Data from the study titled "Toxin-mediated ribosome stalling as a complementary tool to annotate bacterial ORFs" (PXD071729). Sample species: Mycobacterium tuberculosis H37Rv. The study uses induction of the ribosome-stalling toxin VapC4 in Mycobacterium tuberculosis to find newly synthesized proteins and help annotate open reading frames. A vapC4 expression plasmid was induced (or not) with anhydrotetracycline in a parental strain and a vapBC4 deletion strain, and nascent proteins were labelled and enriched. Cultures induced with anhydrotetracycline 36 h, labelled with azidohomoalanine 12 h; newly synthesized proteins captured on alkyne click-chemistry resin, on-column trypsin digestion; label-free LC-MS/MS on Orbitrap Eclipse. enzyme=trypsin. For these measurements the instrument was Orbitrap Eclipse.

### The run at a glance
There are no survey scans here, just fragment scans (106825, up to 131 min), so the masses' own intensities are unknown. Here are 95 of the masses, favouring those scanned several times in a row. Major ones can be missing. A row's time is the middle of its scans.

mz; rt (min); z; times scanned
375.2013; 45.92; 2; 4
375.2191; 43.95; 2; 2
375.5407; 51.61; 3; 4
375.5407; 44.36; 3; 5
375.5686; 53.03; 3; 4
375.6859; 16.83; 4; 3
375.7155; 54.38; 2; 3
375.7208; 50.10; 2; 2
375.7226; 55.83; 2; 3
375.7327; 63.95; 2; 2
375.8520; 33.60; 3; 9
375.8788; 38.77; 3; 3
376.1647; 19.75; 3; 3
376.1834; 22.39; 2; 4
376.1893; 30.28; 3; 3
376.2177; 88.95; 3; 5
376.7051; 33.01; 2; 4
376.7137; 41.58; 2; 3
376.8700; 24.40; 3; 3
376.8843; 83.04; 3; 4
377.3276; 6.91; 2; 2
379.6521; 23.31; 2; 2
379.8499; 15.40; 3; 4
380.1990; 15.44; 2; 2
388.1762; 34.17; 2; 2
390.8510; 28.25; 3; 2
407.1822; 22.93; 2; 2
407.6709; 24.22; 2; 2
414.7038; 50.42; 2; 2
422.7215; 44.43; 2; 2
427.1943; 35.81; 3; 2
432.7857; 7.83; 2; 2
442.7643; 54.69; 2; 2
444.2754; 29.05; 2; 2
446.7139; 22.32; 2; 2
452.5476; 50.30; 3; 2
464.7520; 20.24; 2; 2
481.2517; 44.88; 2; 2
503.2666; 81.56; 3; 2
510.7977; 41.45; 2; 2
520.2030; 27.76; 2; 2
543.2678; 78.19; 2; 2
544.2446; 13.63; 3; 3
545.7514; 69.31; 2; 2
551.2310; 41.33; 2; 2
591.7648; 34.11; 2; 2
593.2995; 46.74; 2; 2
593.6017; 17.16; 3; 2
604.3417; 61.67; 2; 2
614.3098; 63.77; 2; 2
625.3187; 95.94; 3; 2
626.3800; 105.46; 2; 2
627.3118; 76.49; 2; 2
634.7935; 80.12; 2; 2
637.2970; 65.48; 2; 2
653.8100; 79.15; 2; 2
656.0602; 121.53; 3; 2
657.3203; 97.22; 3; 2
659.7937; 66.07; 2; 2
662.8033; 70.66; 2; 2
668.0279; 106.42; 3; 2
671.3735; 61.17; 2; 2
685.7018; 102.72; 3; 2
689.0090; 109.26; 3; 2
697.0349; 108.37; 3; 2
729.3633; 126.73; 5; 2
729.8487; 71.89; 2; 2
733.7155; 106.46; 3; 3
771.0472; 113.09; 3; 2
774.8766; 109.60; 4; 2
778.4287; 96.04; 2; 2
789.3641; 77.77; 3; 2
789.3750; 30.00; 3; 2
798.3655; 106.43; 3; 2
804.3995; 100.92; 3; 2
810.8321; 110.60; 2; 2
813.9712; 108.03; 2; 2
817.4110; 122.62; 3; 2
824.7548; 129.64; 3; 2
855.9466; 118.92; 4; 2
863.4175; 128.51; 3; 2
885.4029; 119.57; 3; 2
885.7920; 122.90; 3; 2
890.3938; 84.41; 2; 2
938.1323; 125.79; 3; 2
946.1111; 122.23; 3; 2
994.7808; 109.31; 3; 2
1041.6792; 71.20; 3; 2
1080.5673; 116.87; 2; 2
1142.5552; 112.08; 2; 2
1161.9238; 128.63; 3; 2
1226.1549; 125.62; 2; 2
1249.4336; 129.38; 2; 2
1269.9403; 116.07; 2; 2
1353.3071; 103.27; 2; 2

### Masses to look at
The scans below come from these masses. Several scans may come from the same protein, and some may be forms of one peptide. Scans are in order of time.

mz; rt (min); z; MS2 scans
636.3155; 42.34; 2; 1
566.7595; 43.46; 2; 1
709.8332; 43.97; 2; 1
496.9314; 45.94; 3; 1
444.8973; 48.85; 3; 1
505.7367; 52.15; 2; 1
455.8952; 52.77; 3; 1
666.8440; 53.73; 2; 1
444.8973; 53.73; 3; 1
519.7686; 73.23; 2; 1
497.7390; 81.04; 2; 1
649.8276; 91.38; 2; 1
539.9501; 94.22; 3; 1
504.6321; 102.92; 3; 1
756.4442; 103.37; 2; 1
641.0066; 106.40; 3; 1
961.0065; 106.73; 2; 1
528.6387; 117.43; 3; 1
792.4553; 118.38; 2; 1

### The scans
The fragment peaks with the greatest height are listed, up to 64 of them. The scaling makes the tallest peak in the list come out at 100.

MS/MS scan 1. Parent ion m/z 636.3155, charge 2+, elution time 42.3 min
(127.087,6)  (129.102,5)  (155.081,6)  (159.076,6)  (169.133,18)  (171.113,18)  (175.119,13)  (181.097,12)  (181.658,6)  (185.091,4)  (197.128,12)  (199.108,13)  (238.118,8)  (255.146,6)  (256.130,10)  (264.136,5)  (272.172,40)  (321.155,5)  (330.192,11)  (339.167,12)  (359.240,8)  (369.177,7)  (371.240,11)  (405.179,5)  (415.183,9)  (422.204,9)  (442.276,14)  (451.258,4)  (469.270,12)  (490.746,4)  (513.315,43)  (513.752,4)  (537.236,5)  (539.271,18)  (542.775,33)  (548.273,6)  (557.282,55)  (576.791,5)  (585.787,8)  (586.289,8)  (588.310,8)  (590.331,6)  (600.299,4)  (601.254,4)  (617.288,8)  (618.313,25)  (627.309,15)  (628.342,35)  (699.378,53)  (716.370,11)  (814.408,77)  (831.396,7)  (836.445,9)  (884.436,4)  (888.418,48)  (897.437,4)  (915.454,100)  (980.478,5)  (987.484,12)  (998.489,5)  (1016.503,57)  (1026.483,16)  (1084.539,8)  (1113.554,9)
Identified fragments:
m/z 175.119: y1 +R
m/z 272.172: y2 +P
m/z 371.240: y3 +V
m/z 442.276: y4 +A
m/z 513.315: y5 +A
m/z 628.342: y6 +D
m/z 699.378: y7 +A
m/z 814.408: y8 +D
m/z 915.454: y9 +T
m/z 1016.503: y10 +T
m/z 1113.554: y11 +P
m/z 557.282: y11++
m/z 585.787: y12++ +G
m/z 159.076: b2 +TG
m/z 256.130: b3 +P
m/z 255.146: y2-NH3
m/z 897.437: y9-H2O
m/z 998.489: y10-H2O
m/z 548.273: y11-H2O++
m/z 576.791: y12-H2O++
m/z 238.118: b3-H2O
m/z 339.167: b4-H2O
m/z 627.309: p-H2O++
m/z 127.087: int GP-CO
m/z 155.081: int GP
m/z 169.133: int VP-CO
m/z 171.113: int AV
m/z 181.097: int PT-H2O
m/z 197.128: int VP
m/z 199.108: int PT
m/z 415.183: int PTTD
m/z 586.289: y12++ isotope
Match: TGPTTDADAAVPR - secure
From: Transcriptional regulatory protein PdtaR (pdtaR, P9WGM3)

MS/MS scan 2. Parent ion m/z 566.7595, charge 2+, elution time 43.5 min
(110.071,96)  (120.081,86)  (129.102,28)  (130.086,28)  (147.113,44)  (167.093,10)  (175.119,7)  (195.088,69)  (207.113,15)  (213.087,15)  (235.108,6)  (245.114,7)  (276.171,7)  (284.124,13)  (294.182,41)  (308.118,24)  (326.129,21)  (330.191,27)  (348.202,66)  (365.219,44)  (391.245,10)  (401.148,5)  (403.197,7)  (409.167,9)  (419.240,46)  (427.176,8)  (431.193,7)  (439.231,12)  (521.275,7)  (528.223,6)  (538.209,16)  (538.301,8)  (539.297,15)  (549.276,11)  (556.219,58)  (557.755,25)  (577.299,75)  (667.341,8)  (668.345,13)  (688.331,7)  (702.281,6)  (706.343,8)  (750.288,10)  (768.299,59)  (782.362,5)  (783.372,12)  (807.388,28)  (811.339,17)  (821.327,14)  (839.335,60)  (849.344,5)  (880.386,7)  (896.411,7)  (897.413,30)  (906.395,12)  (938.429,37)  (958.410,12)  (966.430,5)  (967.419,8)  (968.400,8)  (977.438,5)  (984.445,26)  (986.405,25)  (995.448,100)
Identified fragments:
m/z 147.113: y1 +K
m/z 294.182: y2 +F
m/z 365.219: y3 +A
m/z 577.299: y5 +PD
m/z 706.343: y6 +E
m/z 807.388: y7 +T
m/z 938.429: y8 +M
m/z 995.448: y9 +G
m/z 195.088: b2 +HG
m/z 326.129: b3 +M
m/z 427.176: b4 +T
m/z 556.219: b5 +E
m/z 768.299: b7 +PD
m/z 839.335: b8 +A
m/z 986.405: b9 +F
m/z 129.102: y1-H2O
m/z 130.086: y1-NH3
m/z 276.171: y2-H2O
m/z 688.331: y6-H2O
m/z 977.438: y9-H2O
m/z 308.118: b3-H2O
m/z 409.167: b4-H2O
m/z 538.209: b5-H2O
m/z 750.288: b7-H2O
m/z 821.327: b8-H2O
m/z 968.400: b9-H2O
m/z 167.093: a2
m/z 528.223: a5
m/z 811.339: a8
m/z 958.410: a9
m/z 557.755: p-H2O++
m/z 213.087: int PD
m/z 284.124: int PDA
m/z 431.193: int PDAF
m/z 110.071: immonium H
m/z 120.081: immonium F
Match: HGMTEPDAFK - secure
From: Transcriptional regulatory protein PdtaR (pdtaR, P9WGM3)
Probably mixed in: FSNDEVTYR (2+), giving y1 175.119, b2 235.108, y3 439.231, y4 538.301, y5 667.341, y7 896.411

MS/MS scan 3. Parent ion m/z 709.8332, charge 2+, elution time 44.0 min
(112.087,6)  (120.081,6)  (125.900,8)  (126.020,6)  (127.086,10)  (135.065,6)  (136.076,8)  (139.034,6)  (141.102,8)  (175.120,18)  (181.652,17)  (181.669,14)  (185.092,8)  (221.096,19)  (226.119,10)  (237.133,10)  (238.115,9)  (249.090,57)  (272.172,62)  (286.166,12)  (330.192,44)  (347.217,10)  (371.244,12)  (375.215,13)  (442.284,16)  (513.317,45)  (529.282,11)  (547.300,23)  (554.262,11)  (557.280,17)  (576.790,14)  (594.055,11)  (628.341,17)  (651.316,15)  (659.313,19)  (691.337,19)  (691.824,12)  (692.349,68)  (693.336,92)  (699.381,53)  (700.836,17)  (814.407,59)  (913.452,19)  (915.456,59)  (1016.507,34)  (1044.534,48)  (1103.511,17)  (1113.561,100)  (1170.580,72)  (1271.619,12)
Against scan 1, the neutral mass is about 147.04 Da heavier. Shared peaks include scan 1's y5, y6, y7, y8, y9, y10, y11 and y11++.
Identified fragments:
m/z 175.120: y1 +R
m/z 272.172: y2 +P
m/z 371.244: y3 +V
m/z 442.284: y4 +A
m/z 513.317: y5 +A
m/z 628.341: y6 +D
m/z 699.381: y7 +A
m/z 814.407: y8 +D
m/z 915.456: y9 +T
m/z 1016.507: y10 +T
m/z 1113.561: y11 +P
m/z 557.280: y11++
m/z 1170.580: y12 +G
m/z 1271.619: y13 +T
m/z 249.090: b2 +M(ox)T
m/z 576.790: y12-H2O++
m/z 185.092: b2-CH4SO
m/z 221.096: a2
m/z 700.836: p-H2O++
m/z 112.087: immonium R-NH3
Match: M(ox)TGPTTDADAAVPR - secure
From: Transcriptional regulatory protein PdtaR (pdtaR, P9WGM3)

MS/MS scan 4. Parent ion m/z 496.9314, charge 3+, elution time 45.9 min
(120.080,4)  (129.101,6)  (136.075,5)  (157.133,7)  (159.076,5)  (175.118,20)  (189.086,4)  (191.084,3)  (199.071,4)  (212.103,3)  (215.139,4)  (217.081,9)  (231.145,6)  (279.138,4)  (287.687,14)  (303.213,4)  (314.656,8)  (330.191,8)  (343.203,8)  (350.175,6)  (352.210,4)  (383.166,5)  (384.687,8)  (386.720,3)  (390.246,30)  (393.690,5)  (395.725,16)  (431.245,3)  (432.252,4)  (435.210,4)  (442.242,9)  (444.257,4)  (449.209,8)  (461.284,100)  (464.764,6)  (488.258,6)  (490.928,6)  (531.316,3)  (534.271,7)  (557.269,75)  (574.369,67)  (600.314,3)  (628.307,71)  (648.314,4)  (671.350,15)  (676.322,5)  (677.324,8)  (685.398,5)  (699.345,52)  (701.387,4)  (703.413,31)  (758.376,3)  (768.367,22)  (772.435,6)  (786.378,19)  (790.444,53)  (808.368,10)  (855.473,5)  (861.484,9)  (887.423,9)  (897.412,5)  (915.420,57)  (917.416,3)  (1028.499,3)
Identified fragments:
m/z 175.118: y1 +R
m/z 303.213: y2 +K
m/z 390.246: y3 +S
m/z 461.284: y4 +A
m/z 231.145: y4++
m/z 574.369: y5 +I
m/z 287.687: y5++
m/z 703.413: y6 +E
m/z 352.210: y6++
m/z 790.444: y7 +S
m/z 395.725: y7++
m/z 861.484: y8 +A
m/z 431.245: y8++
m/z 442.242: b4
m/z 557.269: b5 +D
m/z 279.138: b5++
m/z 628.307: b6 +A
m/z 314.656: b6++
m/z 699.345: b7 +A
m/z 350.175: b7++
m/z 786.378: b8 +S
m/z 393.690: b8++
m/z 915.420: b9 +E
m/z 1028.499: b10 +I
m/z 444.257: y4-NH3
m/z 685.398: y6-H2O
m/z 343.203: y6-H2O++
m/z 772.435: y7-H2O
m/z 386.720: y7-H2O++
m/z 768.367: b8-H2O
m/z 384.687: b8-H2O++
m/z 897.412: b9-H2O
m/z 449.209: b9-H2O++
m/z 600.314: a6
m/z 671.350: a7
m/z 758.376: a8
m/z 887.423: a9
m/z 490.928: p-H2O+++
m/z 159.076: int AS
m/z 189.086: int SE-CO
m/z 199.071: int SE-H2O
m/z 217.081: int SE
Match: RDGIDAASEIASKR - secure
From: Transcriptional regulatory protein PdtaR (pdtaR, P9WGM3)

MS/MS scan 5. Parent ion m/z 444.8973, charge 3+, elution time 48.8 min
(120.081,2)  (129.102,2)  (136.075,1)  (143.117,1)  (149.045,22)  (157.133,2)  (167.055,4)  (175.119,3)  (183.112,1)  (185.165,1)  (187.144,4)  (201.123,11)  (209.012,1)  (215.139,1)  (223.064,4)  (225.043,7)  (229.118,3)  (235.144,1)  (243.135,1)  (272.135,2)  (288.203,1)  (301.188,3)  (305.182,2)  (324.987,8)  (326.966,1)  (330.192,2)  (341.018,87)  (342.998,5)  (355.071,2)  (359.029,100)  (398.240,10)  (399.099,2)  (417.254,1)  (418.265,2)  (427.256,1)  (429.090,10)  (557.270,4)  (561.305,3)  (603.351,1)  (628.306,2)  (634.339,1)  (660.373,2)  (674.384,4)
Relative to scan 4, this peptide measures about 156.10 Da lighter. Recurring here: that scan's b5 and b6. Moved by the same mass: scan 4's y4 to 305.182 (y3 here), y5 to 418.265 (y4 here), y7 to 634.339 (y6 here).
Identified fragments:
m/z 305.182: y3 +ASK
m/z 418.265: y4 +I
m/z 634.339: y6 +SE
m/z 272.135: b2 +RD
m/z 557.270: b5 +GID
m/z 628.306: b6 +A
m/z 129.102: y1-H2O
m/z 201.123: y4-NH3++
Match: RDGIDAASEIASK - probable
From: Transcriptional regulatory protein PdtaR (pdtaR, P9WGM3)
Probably mixed in: DLVYPPGK (2+), giving b2 229.118, y3 301.188, y4 398.240, y5 561.305, y6 660.373

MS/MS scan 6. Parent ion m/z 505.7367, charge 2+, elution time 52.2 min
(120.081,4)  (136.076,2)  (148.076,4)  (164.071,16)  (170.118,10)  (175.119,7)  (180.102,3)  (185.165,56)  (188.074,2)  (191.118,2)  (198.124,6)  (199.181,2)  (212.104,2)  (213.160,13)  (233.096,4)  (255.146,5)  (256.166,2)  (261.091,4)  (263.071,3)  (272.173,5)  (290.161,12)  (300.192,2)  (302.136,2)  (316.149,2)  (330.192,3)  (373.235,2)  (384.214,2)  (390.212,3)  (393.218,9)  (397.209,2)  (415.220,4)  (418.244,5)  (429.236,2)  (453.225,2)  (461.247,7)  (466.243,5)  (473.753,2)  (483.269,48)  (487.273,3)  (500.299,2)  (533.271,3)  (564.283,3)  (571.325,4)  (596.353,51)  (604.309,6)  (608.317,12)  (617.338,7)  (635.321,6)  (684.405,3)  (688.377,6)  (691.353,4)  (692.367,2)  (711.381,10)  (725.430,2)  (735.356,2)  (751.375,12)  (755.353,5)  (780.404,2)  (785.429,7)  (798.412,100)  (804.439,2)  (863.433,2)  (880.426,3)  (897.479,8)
Identified fragments:
m/z 175.119: y1 +R
m/z 564.283: y4 +EM(ox)L
m/z 635.321: y5 +A
m/z 863.433: y7 +DL
m/z 263.071: b2 +M(ox)D
m/z 571.325: y5-CH4SO
m/z 684.405: y6-CH4SO
Match: M(ox)DLAEM(ox)LR - probable
From: Transcriptional regulatory protein PdtaR (pdtaR, P9WGM3)
Probably mixed in: LVSDIPNPR (2+), giving b2 213.160, y2 272.173, b3 300.192, b4 415.220, y4 483.269, y5 596.353, y6 711.381, y7 798.412, y8 897.479

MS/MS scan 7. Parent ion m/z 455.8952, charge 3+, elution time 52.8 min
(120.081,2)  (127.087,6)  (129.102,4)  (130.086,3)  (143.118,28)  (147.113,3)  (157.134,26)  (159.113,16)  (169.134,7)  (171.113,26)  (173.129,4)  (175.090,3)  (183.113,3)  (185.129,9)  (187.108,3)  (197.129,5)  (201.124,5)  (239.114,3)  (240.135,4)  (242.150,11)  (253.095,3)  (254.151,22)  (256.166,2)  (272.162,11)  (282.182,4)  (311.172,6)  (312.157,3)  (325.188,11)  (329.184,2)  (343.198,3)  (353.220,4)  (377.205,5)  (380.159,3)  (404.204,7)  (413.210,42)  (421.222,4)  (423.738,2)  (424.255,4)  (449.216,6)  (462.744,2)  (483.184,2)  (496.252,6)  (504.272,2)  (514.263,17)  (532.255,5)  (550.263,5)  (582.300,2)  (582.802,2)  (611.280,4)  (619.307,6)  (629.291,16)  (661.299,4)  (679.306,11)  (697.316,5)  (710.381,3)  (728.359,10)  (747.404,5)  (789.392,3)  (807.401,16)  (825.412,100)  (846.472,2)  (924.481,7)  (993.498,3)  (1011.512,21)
Identified fragments:
m/z 619.307: y5
m/z 747.404: y6 +K
m/z 846.472: y7 +V
m/z 423.738: y7++
m/z 582.300: y10++ +TTD
m/z 175.090: a2
m/z 582.802: y10++ isotope
Match: AMTTDVKDELSR - probable
From: Probable cell division protein WhiA (whiA, P9WF45)
Probably mixed in: VAAISVPVDHTEK (3+), giving y1 147.113, b2 171.113, b3 242.150, y3 377.205, y4 514.263, y5 629.291, y6 728.359, y7 825.412, y8 924.481, y9 1011.512

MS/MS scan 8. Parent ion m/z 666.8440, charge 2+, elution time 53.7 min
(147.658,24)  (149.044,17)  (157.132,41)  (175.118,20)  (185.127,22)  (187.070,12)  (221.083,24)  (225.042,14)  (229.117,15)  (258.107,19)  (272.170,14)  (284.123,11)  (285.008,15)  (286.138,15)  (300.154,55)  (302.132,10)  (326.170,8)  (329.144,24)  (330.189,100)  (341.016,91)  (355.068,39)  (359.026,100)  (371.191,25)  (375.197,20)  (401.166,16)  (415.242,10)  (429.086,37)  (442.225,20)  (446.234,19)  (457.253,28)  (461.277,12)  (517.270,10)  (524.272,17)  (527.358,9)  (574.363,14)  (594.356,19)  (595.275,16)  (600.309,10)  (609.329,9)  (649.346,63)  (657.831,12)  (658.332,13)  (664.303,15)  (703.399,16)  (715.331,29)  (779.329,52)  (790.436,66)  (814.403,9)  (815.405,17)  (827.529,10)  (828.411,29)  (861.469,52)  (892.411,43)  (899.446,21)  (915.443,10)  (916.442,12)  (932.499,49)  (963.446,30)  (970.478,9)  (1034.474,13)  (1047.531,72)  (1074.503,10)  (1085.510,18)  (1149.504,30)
Relative to scan 4, the neutral mass is about 156.10 Da lighter. The peaks in common include that scan's y1, y4, y5, y6, y7 and y8. Shifted by that mass: scan 4's b4 to 286.138 (b3 here), b5 to 401.166 (b4 here).
Identified fragments:
m/z 175.118: y1 +R
m/z 461.277: y4 +ASK
m/z 574.363: y5 +I
m/z 703.399: y6 +E
m/z 790.436: y7 +S
m/z 861.469: y8 +A
m/z 932.499: y9 +A
m/z 1047.531: y10 +D
m/z 524.272: y10++
m/z 609.329: y12++ +GI
m/z 286.138: b3 +DGI
m/z 401.166: b4 +D
m/z 600.309: y12-H2O++
m/z 657.831: p-H2O++
m/z 658.332: p-NH3++
m/z 258.107: int DAA
m/z 300.154: int IDA
m/z 371.191: int IDAA
Match: DGIDAASEIASKR - secure
From: Transcriptional regulatory protein PdtaR (pdtaR, P9WGM3)

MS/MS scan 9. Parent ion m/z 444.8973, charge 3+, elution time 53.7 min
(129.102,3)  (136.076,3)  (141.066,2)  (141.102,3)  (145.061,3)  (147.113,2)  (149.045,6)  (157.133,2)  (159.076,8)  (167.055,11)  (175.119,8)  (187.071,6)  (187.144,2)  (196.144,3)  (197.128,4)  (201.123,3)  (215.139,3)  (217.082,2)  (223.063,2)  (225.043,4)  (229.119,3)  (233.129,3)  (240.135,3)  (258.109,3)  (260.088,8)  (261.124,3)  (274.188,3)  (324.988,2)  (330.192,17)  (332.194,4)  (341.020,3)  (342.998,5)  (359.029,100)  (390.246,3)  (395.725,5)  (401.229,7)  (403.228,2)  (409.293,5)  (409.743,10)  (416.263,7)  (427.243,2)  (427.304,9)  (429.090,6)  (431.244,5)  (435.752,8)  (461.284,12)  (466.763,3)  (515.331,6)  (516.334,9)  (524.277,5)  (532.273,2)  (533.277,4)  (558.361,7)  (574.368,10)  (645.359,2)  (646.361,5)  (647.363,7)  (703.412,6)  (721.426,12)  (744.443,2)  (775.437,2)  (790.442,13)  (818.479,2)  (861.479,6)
Same neutral mass as scan 8, in a different charge state and at about the same time. Recurring here: scan 8's y1, y4, y5, y6, y7, y8 and y10++.
Identified fragments:
m/z 175.119: y1 +R
m/z 390.246: y3 +SK
m/z 461.284: y4 +A
m/z 574.368: y5 +I
m/z 703.412: y6 +E
m/z 790.442: y7 +S
m/z 395.725: y7++
m/z 861.479: y8 +A
m/z 431.244: y8++
m/z 466.763: y9++ +A
m/z 524.277: y10++ +D
m/z 145.061: a2
Match: DGIDAASEIASKR - secure
From: Transcriptional regulatory protein PdtaR (pdtaR, P9WGM3)
Probably mixed in: APYILGQK (2+), giving y1 147.113, y3 332.194, y5 558.361, y6 721.426, y7 818.479

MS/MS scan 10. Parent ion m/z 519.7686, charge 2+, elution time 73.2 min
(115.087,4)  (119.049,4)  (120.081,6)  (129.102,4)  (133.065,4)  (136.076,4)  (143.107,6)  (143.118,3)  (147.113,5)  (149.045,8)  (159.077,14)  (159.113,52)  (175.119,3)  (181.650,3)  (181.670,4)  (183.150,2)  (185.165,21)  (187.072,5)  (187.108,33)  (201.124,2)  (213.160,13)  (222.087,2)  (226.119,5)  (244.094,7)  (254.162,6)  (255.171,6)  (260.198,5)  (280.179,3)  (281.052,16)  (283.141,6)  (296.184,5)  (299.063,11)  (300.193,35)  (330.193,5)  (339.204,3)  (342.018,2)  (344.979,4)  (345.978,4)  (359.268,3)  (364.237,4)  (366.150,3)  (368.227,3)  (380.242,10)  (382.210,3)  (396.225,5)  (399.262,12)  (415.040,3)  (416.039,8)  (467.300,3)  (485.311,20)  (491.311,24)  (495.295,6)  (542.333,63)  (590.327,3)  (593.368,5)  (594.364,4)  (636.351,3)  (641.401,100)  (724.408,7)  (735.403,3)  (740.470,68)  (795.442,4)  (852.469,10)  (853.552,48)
Identified fragments:
m/z 147.113: y1 +K
m/z 359.268: y3 +LV
m/z 593.368: y5 +AY
m/z 724.408: y6 +M
m/z 795.442: y7 +A
m/z 852.469: y8 +G
m/z 187.072: b2 +DA
m/z 244.094: b3 +G
m/z 129.102: y1-H2O
m/z 159.077: a2
m/z 136.076: immonium Y
Match: DAGAMAYLVK - probable
From: Transcriptional regulatory protein PdtaR (pdtaR, P9WGM3)

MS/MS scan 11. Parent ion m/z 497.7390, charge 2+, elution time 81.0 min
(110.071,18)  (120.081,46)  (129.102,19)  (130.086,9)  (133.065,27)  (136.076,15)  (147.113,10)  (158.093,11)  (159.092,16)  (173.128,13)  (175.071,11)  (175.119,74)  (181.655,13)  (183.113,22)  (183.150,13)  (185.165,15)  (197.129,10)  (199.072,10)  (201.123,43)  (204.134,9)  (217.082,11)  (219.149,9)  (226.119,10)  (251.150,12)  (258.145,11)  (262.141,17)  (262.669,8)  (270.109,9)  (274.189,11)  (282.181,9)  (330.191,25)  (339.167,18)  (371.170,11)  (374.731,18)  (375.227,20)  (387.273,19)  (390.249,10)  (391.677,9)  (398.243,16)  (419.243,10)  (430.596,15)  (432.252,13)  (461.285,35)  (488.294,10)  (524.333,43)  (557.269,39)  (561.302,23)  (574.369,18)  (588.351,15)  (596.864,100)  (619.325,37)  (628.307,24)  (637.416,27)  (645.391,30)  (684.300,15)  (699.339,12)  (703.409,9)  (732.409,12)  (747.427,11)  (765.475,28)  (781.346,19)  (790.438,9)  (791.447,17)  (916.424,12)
Identified fragments:
m/z 175.119: y1 +R
m/z 419.243: y3 +ML
m/z 619.325: y5 +AE
m/z 732.409: y6 +L
m/z 158.093: y1-NH3
m/z 199.072: b2-CH4SO
Match: M(ox)DLAEMLR - probable
From: Transcriptional regulatory protein PdtaR (pdtaR, P9WGM3)
Probably mixed in: RDGIDAASEIASKR (3+), giving y4 461.285, b5 557.269, y5 574.369, b6 628.307, b7 699.339, y6 703.409, y7 790.438

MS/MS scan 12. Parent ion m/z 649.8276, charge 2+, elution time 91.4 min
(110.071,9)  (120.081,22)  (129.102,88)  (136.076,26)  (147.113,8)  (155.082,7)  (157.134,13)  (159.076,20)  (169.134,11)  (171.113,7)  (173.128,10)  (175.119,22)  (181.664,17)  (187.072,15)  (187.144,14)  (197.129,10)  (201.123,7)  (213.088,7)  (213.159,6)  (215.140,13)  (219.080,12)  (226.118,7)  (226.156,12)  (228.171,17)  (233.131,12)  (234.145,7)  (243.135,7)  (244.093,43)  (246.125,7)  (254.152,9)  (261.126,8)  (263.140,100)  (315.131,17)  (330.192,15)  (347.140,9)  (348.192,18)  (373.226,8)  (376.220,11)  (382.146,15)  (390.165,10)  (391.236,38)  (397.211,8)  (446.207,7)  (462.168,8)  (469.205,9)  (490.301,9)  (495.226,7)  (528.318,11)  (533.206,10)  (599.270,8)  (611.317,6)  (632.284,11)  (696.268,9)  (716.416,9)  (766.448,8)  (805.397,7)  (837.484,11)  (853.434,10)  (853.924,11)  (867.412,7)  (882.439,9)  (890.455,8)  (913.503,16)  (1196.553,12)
Identified fragments:
m/z 263.140: y2 +PF
m/z 391.236: y3 +K
m/z 490.301: y4 +V
m/z 766.448: y6 +YL
m/z 837.484: y7 +A
m/z 187.072: b2 +DA
m/z 244.093: b3 +G
m/z 315.131: b4 +A
m/z 462.168: b5 +M(ox)
m/z 533.206: b6 +A
m/z 696.268: b7 +Y
m/z 373.226: y3-H2O
m/z 469.205: b6-CH4SO
m/z 159.076: a2
m/z 347.140: int AGAM(ox)
m/z 348.192: int AYL
m/z 382.146: int M(ox)AY
m/z 495.226: int M(ox)AYL
m/z 120.081: immonium F
m/z 136.076: immonium Y
Match: DAGAM(ox)AYLVKPF - secure
From: Transcriptional regulatory protein PdtaR (pdtaR, P9WGM3)

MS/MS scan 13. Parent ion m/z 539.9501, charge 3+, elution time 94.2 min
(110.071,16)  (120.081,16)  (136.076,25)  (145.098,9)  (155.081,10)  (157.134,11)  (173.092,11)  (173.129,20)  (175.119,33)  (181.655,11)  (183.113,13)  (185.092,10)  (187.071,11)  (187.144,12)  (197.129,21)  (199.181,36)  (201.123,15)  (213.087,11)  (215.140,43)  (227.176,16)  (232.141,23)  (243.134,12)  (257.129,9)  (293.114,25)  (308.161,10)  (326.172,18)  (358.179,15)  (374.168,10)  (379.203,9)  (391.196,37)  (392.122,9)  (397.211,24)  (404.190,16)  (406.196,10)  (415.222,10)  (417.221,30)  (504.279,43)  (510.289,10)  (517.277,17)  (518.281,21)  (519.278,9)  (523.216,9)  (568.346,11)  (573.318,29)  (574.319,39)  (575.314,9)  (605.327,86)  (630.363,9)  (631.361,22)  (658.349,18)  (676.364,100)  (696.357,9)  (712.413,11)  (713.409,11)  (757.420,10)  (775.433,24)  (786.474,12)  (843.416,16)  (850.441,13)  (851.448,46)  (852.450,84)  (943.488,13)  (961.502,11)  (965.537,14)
Identified fragments:
m/z 175.119: y1 +R
m/z 391.196: y3 +SE
m/z 504.279: y4 +L
m/z 605.327: y5 +T
m/z 676.364: y6 +A
m/z 775.433: y7 +V
m/z 961.502: y9 +GE
m/z 243.134: b2 +EI
m/z 415.222: b4 +TA
m/z 843.416: b8
m/z 374.168: y3-NH3
m/z 658.349: y6-H2O
m/z 757.420: y7-H2O
m/z 943.488: y9-H2O
m/z 326.172: b3-H2O
m/z 397.211: b4-H2O
m/z 510.289: b5-H2O
m/z 696.357: b7-H2O
m/z 215.140: a2
Match: EITALEGEVATLSER - secure
From: Transcriptional regulatory protein PdtaR (pdtaR, P9WGM3)
Probably mixed in: LLGYLIGDGR (2+), giving b2 227.176, y2 232.141, y4 404.190, y5 517.277, y6 630.363, y8 850.441

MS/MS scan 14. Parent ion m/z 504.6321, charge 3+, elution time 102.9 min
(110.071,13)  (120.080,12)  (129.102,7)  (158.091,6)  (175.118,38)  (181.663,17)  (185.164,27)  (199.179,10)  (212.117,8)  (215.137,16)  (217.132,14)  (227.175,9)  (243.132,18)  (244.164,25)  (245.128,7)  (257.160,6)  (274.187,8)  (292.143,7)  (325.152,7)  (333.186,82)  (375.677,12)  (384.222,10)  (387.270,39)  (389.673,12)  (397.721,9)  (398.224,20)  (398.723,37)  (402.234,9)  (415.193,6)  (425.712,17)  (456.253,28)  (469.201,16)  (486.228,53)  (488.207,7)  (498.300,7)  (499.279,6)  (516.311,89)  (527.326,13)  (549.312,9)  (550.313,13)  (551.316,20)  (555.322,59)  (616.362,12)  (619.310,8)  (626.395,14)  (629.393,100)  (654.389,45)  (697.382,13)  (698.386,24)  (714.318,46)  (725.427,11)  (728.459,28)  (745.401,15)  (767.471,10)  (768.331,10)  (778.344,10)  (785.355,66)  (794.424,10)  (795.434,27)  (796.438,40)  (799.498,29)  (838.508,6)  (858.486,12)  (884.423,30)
Identified fragments:
m/z 244.164: y2 +PK
m/z 402.234: y4 +GT
m/z 616.362: y6 +TL
m/z 745.401: y7 +E
m/z 858.486: y8 +L
m/z 456.253: b4
m/z 555.322: b5 +V
m/z 654.389: b6 +V
m/z 767.471: b7 +L
m/z 499.279: b9++ +ET
m/z 129.102: y1-H2O
m/z 384.222: y4-H2O
m/z 120.080: b2-NH3++
m/z 527.326: a5
m/z 626.395: a6
Match: RVAEVVLETLGTPK - secure
From: Transcriptional regulatory protein PdtaR (pdtaR, P9WGM3)
Probably mixed in: KGDNAPMAVIELVR (3+), giving y1 175.118, y2 274.187, y3 387.270, b4 415.193, b5 486.228, y4 516.311, y5 629.393, b7 714.318, y6 728.459, b8 785.355, y7 799.498, b9 884.423

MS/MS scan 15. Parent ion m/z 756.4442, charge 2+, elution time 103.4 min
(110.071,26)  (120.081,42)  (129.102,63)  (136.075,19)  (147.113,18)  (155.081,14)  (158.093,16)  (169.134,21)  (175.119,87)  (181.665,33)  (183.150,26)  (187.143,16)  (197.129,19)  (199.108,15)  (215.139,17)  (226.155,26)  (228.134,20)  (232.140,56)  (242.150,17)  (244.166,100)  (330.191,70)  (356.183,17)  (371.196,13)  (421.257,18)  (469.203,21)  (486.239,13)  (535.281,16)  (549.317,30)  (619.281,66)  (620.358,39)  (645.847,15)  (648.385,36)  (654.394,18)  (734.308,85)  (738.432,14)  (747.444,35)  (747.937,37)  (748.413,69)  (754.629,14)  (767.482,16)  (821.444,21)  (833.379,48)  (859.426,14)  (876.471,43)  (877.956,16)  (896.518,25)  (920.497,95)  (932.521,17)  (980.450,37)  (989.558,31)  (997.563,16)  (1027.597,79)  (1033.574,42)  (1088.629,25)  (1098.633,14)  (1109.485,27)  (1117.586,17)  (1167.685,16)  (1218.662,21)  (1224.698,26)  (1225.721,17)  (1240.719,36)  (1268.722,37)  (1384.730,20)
Same neutral mass as scan 14, in a different charge state and at about the same time. Recurring here: that scan's b6, b7 and y2.
Identified fragments:
m/z 147.113: y1 +K
m/z 244.166: y2 +P
m/z 654.394: b6
m/z 767.482: b7 +L
m/z 896.518: b8 +E
m/z 997.563: b9 +T
m/z 1167.685: b11 +LG
m/z 1268.722: b12 +T
m/z 129.102: y1-H2O
m/z 226.155: y2-H2O
m/z 747.444: p-H2O++
m/z 747.937: p-NH3++
Match: RVAEVVLETLGTPK - secure
From: Transcriptional regulatory protein PdtaR (pdtaR, P9WGM3)
Probably mixed in: AAMGYTGSPTIEVLQQAQFVR (3+), giving y1 175.119, y3 421.257, y4 549.317, y6 748.413, y7 876.471, y8 989.558, y9 1088.629

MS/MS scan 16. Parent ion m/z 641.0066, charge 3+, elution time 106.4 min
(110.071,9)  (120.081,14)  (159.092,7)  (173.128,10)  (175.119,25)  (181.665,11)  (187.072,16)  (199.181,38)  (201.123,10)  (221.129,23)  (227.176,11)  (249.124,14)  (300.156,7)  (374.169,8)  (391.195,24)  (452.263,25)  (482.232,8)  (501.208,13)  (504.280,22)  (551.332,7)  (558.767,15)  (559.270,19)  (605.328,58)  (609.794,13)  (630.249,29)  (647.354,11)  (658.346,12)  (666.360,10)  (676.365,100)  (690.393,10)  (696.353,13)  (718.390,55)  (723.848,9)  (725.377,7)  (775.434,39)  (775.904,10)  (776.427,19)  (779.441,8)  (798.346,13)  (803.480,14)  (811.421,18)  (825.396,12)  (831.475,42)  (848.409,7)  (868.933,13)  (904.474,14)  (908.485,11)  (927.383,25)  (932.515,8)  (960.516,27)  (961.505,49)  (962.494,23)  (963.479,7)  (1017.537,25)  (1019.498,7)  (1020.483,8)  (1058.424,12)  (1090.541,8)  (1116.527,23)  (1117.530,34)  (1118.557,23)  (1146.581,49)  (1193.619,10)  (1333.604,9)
Relative to scan 13, the neutral mass is about 303.17 Da heavier. Shared peaks include that scan's y1, y3, y4, y5, y6, y7 and y9. Shifted by that mass: that scan's b4 to 718.390 (b6 here), b8 to 1146.581 (b10 here).
Identified fragments:
m/z 175.119: y1 +R
m/z 391.195: y3 +SE
m/z 504.280: y4 +L
m/z 605.328: y5 +T
m/z 676.365: y6 +A
m/z 775.434: y7 +V
m/z 904.474: y8 +E
m/z 961.505: y9 +G
m/z 1090.541: y10 +E
m/z 647.354: b5
m/z 718.390: b6 +A
m/z 831.475: b7 +L
m/z 960.516: b8 +E
m/z 1017.537: b9 +G
m/z 1146.581: b10 +E
m/z 374.169: y3-NH3
m/z 690.393: a6
m/z 803.480: a7
m/z 173.128: int LS-CO
m/z 187.072: int EG
m/z 201.123: int LS
m/z 300.156: int LEG
m/z 120.081: immonium F
Match: FREITALEGEVATLSER - secure
From: Transcriptional regulatory protein PdtaR (pdtaR, P9WGM3)

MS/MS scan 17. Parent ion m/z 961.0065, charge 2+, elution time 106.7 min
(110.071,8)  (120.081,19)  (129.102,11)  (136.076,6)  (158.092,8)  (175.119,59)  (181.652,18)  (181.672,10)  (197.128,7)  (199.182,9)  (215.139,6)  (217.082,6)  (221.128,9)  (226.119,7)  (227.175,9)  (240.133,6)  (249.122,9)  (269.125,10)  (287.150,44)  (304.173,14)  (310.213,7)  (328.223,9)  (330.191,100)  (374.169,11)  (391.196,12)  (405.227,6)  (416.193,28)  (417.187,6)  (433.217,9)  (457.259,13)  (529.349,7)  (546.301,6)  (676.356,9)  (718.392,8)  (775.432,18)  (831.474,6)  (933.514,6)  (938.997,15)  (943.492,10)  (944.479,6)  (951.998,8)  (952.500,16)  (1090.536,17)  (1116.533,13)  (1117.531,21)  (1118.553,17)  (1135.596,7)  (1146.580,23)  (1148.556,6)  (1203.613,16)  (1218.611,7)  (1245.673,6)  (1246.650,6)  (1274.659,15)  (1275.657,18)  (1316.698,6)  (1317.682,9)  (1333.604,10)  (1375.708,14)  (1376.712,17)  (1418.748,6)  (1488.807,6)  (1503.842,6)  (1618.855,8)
Same neutral mass as scan 16, in a different charge state and at about the same time. Shared peaks include that scan's b6, b7, b10, y1, y3, y6, y7 and y10.
Identified fragments:
m/z 175.119: y1 +R
m/z 391.196: y3 +SE
m/z 676.356: y6 +ATL
m/z 775.432: y7 +V
m/z 1090.536: y10 +EGE
m/z 1203.613: y11 +L
m/z 1274.659: y12 +A
m/z 1375.708: y13 +T
m/z 1488.807: y14 +I
m/z 304.173: b2 +FR
m/z 433.217: b3 +E
m/z 546.301: b4 +I
m/z 718.392: b6 +TA
m/z 831.474: b7 +L
m/z 1146.580: b10 +EGE
m/z 1316.698: b12 +VA
m/z 158.092: y1-NH3
m/z 374.169: y3-NH3
m/z 944.479: y9-NH3
m/z 287.150: b2-NH3
m/z 416.193: b3-NH3
m/z 943.492: b8-NH3
m/z 405.227: a3
m/z 951.998: p-H2O++
m/z 952.500: p-NH3++
m/z 197.128: int IT-H2O
m/z 215.139: int IT
m/z 217.082: int SE
m/z 120.081: immonium F
m/z 1275.657: y12 isotope
m/z 1376.712: y13 isotope
Match: FREITALEGEVATLSER - secure
From: Transcriptional regulatory protein PdtaR (pdtaR, P9WGM3)

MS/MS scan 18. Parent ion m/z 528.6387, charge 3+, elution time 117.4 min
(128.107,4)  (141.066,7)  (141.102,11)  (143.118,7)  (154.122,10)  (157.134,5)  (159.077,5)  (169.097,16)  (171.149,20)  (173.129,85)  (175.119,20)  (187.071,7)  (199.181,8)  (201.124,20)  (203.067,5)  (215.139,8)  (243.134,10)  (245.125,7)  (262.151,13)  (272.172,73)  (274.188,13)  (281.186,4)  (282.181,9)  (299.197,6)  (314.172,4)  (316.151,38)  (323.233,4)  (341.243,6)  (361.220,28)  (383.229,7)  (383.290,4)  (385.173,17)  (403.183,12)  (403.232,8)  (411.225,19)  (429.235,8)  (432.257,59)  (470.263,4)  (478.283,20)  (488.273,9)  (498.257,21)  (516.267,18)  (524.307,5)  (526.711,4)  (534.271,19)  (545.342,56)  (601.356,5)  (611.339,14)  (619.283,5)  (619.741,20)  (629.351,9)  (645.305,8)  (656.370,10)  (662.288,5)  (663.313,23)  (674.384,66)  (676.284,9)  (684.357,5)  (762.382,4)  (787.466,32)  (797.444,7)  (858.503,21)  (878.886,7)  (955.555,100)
Identified fragments:
m/z 175.119: y1 +R
m/z 262.151: y2 +S
m/z 361.220: y3 +V
m/z 432.257: y4 +A
m/z 545.342: y5 +L
m/z 674.384: y6 +E
m/z 787.466: y7 +I
m/z 858.503: y8 +A
m/z 955.555: y9 +P
m/z 478.283: y9++
m/z 201.124: b2 +SI
m/z 403.183: b4 +SD
m/z 516.267: b5 +L
m/z 629.351: b6 +I
m/z 797.444: b8 +PA
m/z 245.125: y2-NH3
m/z 656.370: y6-H2O
m/z 385.173: b4-H2O
m/z 498.257: b5-H2O
m/z 611.339: b6-H2O
m/z 173.129: a2
m/z 488.273: a5
m/z 601.356: a6
m/z 141.102: int PA-CO
m/z 169.097: int PA
m/z 203.067: int SD
m/z 215.139: int IE-CO
m/z 243.134: int IE
m/z 282.181: int IPA
m/z 314.172: int AIE
m/z 316.151: int ISD
m/z 411.225: int PAIE
m/z 429.235: int ISDL
m/z 524.307: int PAIEL
Match: SISDLIPAIELAVSR - secure
From: Transcriptional regulatory protein PdtaR (pdtaR, P9WGM3)

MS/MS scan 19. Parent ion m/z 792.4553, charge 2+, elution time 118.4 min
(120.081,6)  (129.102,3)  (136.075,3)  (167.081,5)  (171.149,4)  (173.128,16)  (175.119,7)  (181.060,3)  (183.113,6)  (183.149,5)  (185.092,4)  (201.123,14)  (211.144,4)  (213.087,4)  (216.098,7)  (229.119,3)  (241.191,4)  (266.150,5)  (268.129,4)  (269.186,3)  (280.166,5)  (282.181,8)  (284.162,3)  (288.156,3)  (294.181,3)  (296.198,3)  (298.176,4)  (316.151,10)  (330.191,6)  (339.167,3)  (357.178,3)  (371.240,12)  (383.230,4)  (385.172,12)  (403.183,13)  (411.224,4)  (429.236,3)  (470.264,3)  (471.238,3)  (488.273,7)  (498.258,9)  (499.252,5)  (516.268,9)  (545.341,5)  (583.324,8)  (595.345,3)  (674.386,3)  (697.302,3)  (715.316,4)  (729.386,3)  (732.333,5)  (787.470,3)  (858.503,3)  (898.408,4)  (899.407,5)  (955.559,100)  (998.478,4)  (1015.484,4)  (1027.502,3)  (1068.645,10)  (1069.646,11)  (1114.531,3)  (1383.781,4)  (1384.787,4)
The same neutral mass as scan 18, in a different charge state. The peaks in common include that scan's b4, b5, y1, y5, y6, y7, y8 and y9.
Identified fragments:
m/z 175.119: y1 +R
m/z 545.341: y5
m/z 674.386: y6 +E
m/z 787.470: y7 +I
m/z 858.503: y8 +A
m/z 955.559: y9 +P
m/z 1068.645: y10 +I
m/z 1383.781: y13 +SDL
m/z 201.123: b2 +SI
m/z 288.156: b3 +S
m/z 403.183: b4 +D
m/z 516.268: b5 +L
m/z 183.113: b2-H2O
m/z 385.172: b4-H2O
m/z 498.258: b5-H2O
m/z 173.128: a2
m/z 488.273: a5
m/z 183.149: int IP-CO
m/z 211.144: int IP
m/z 229.119: int DL
m/z 282.181: int IPA
m/z 316.151: int ISD
m/z 411.224: int PAIE
m/z 429.236: int ISDL
m/z 595.345: int PAIELA
m/z 1069.646: y10 isotope
m/z 1384.787: y13 isotope
Match: SISDLIPAIELAVSR - secure
From: Transcriptional regulatory protein PdtaR (pdtaR, P9WGM3)

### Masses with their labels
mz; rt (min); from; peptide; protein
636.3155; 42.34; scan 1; TGPTTDADAAVPR; pdtaR
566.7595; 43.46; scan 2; HGMTEPDAFK; pdtaR
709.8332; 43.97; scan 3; M(ox)TGPTTDADAAVPR; pdtaR
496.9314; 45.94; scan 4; RDGIDAASEIASKR; pdtaR
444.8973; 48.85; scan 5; RDGIDAASEIASK; pdtaR
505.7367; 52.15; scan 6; M(ox)DLAEM(ox)LR; pdtaR
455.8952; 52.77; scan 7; AMTTDVKDELSR; whiA
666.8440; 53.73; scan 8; DGIDAASEIASKR; pdtaR
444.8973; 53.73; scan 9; DGIDAASEIASKR; pdtaR
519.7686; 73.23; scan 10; DAGAMAYLVK; pdtaR
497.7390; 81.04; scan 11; M(ox)DLAEMLR; pdtaR
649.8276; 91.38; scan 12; DAGAM(ox)AYLVKPF; pdtaR
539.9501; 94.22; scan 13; EITALEGEVATLSER; pdtaR
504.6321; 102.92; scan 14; RVAEVVLETLGTPK; pdtaR
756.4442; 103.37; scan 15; RVAEVVLETLGTPK; pdtaR
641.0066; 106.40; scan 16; FREITALEGEVATLSER; pdtaR
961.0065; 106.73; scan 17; FREITALEGEVATLSER; pdtaR
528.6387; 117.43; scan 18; SISDLIPAIELAVSR; pdtaR
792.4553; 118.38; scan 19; SISDLIPAIELAVSR; pdtaR

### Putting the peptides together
- Scans 1, 2, 3, 4, 5, 6, 8, 9, 10, 11, 12, 13, 14, 15, 16, 17, 18 and 19: 13 peptides of Transcriptional regulatory protein PdtaR (pdtaR, P9WGM3). These scans cover residues 1-14, 27-34, 71-84, 105-148, 166-175 and 190-203 of its 205 residues.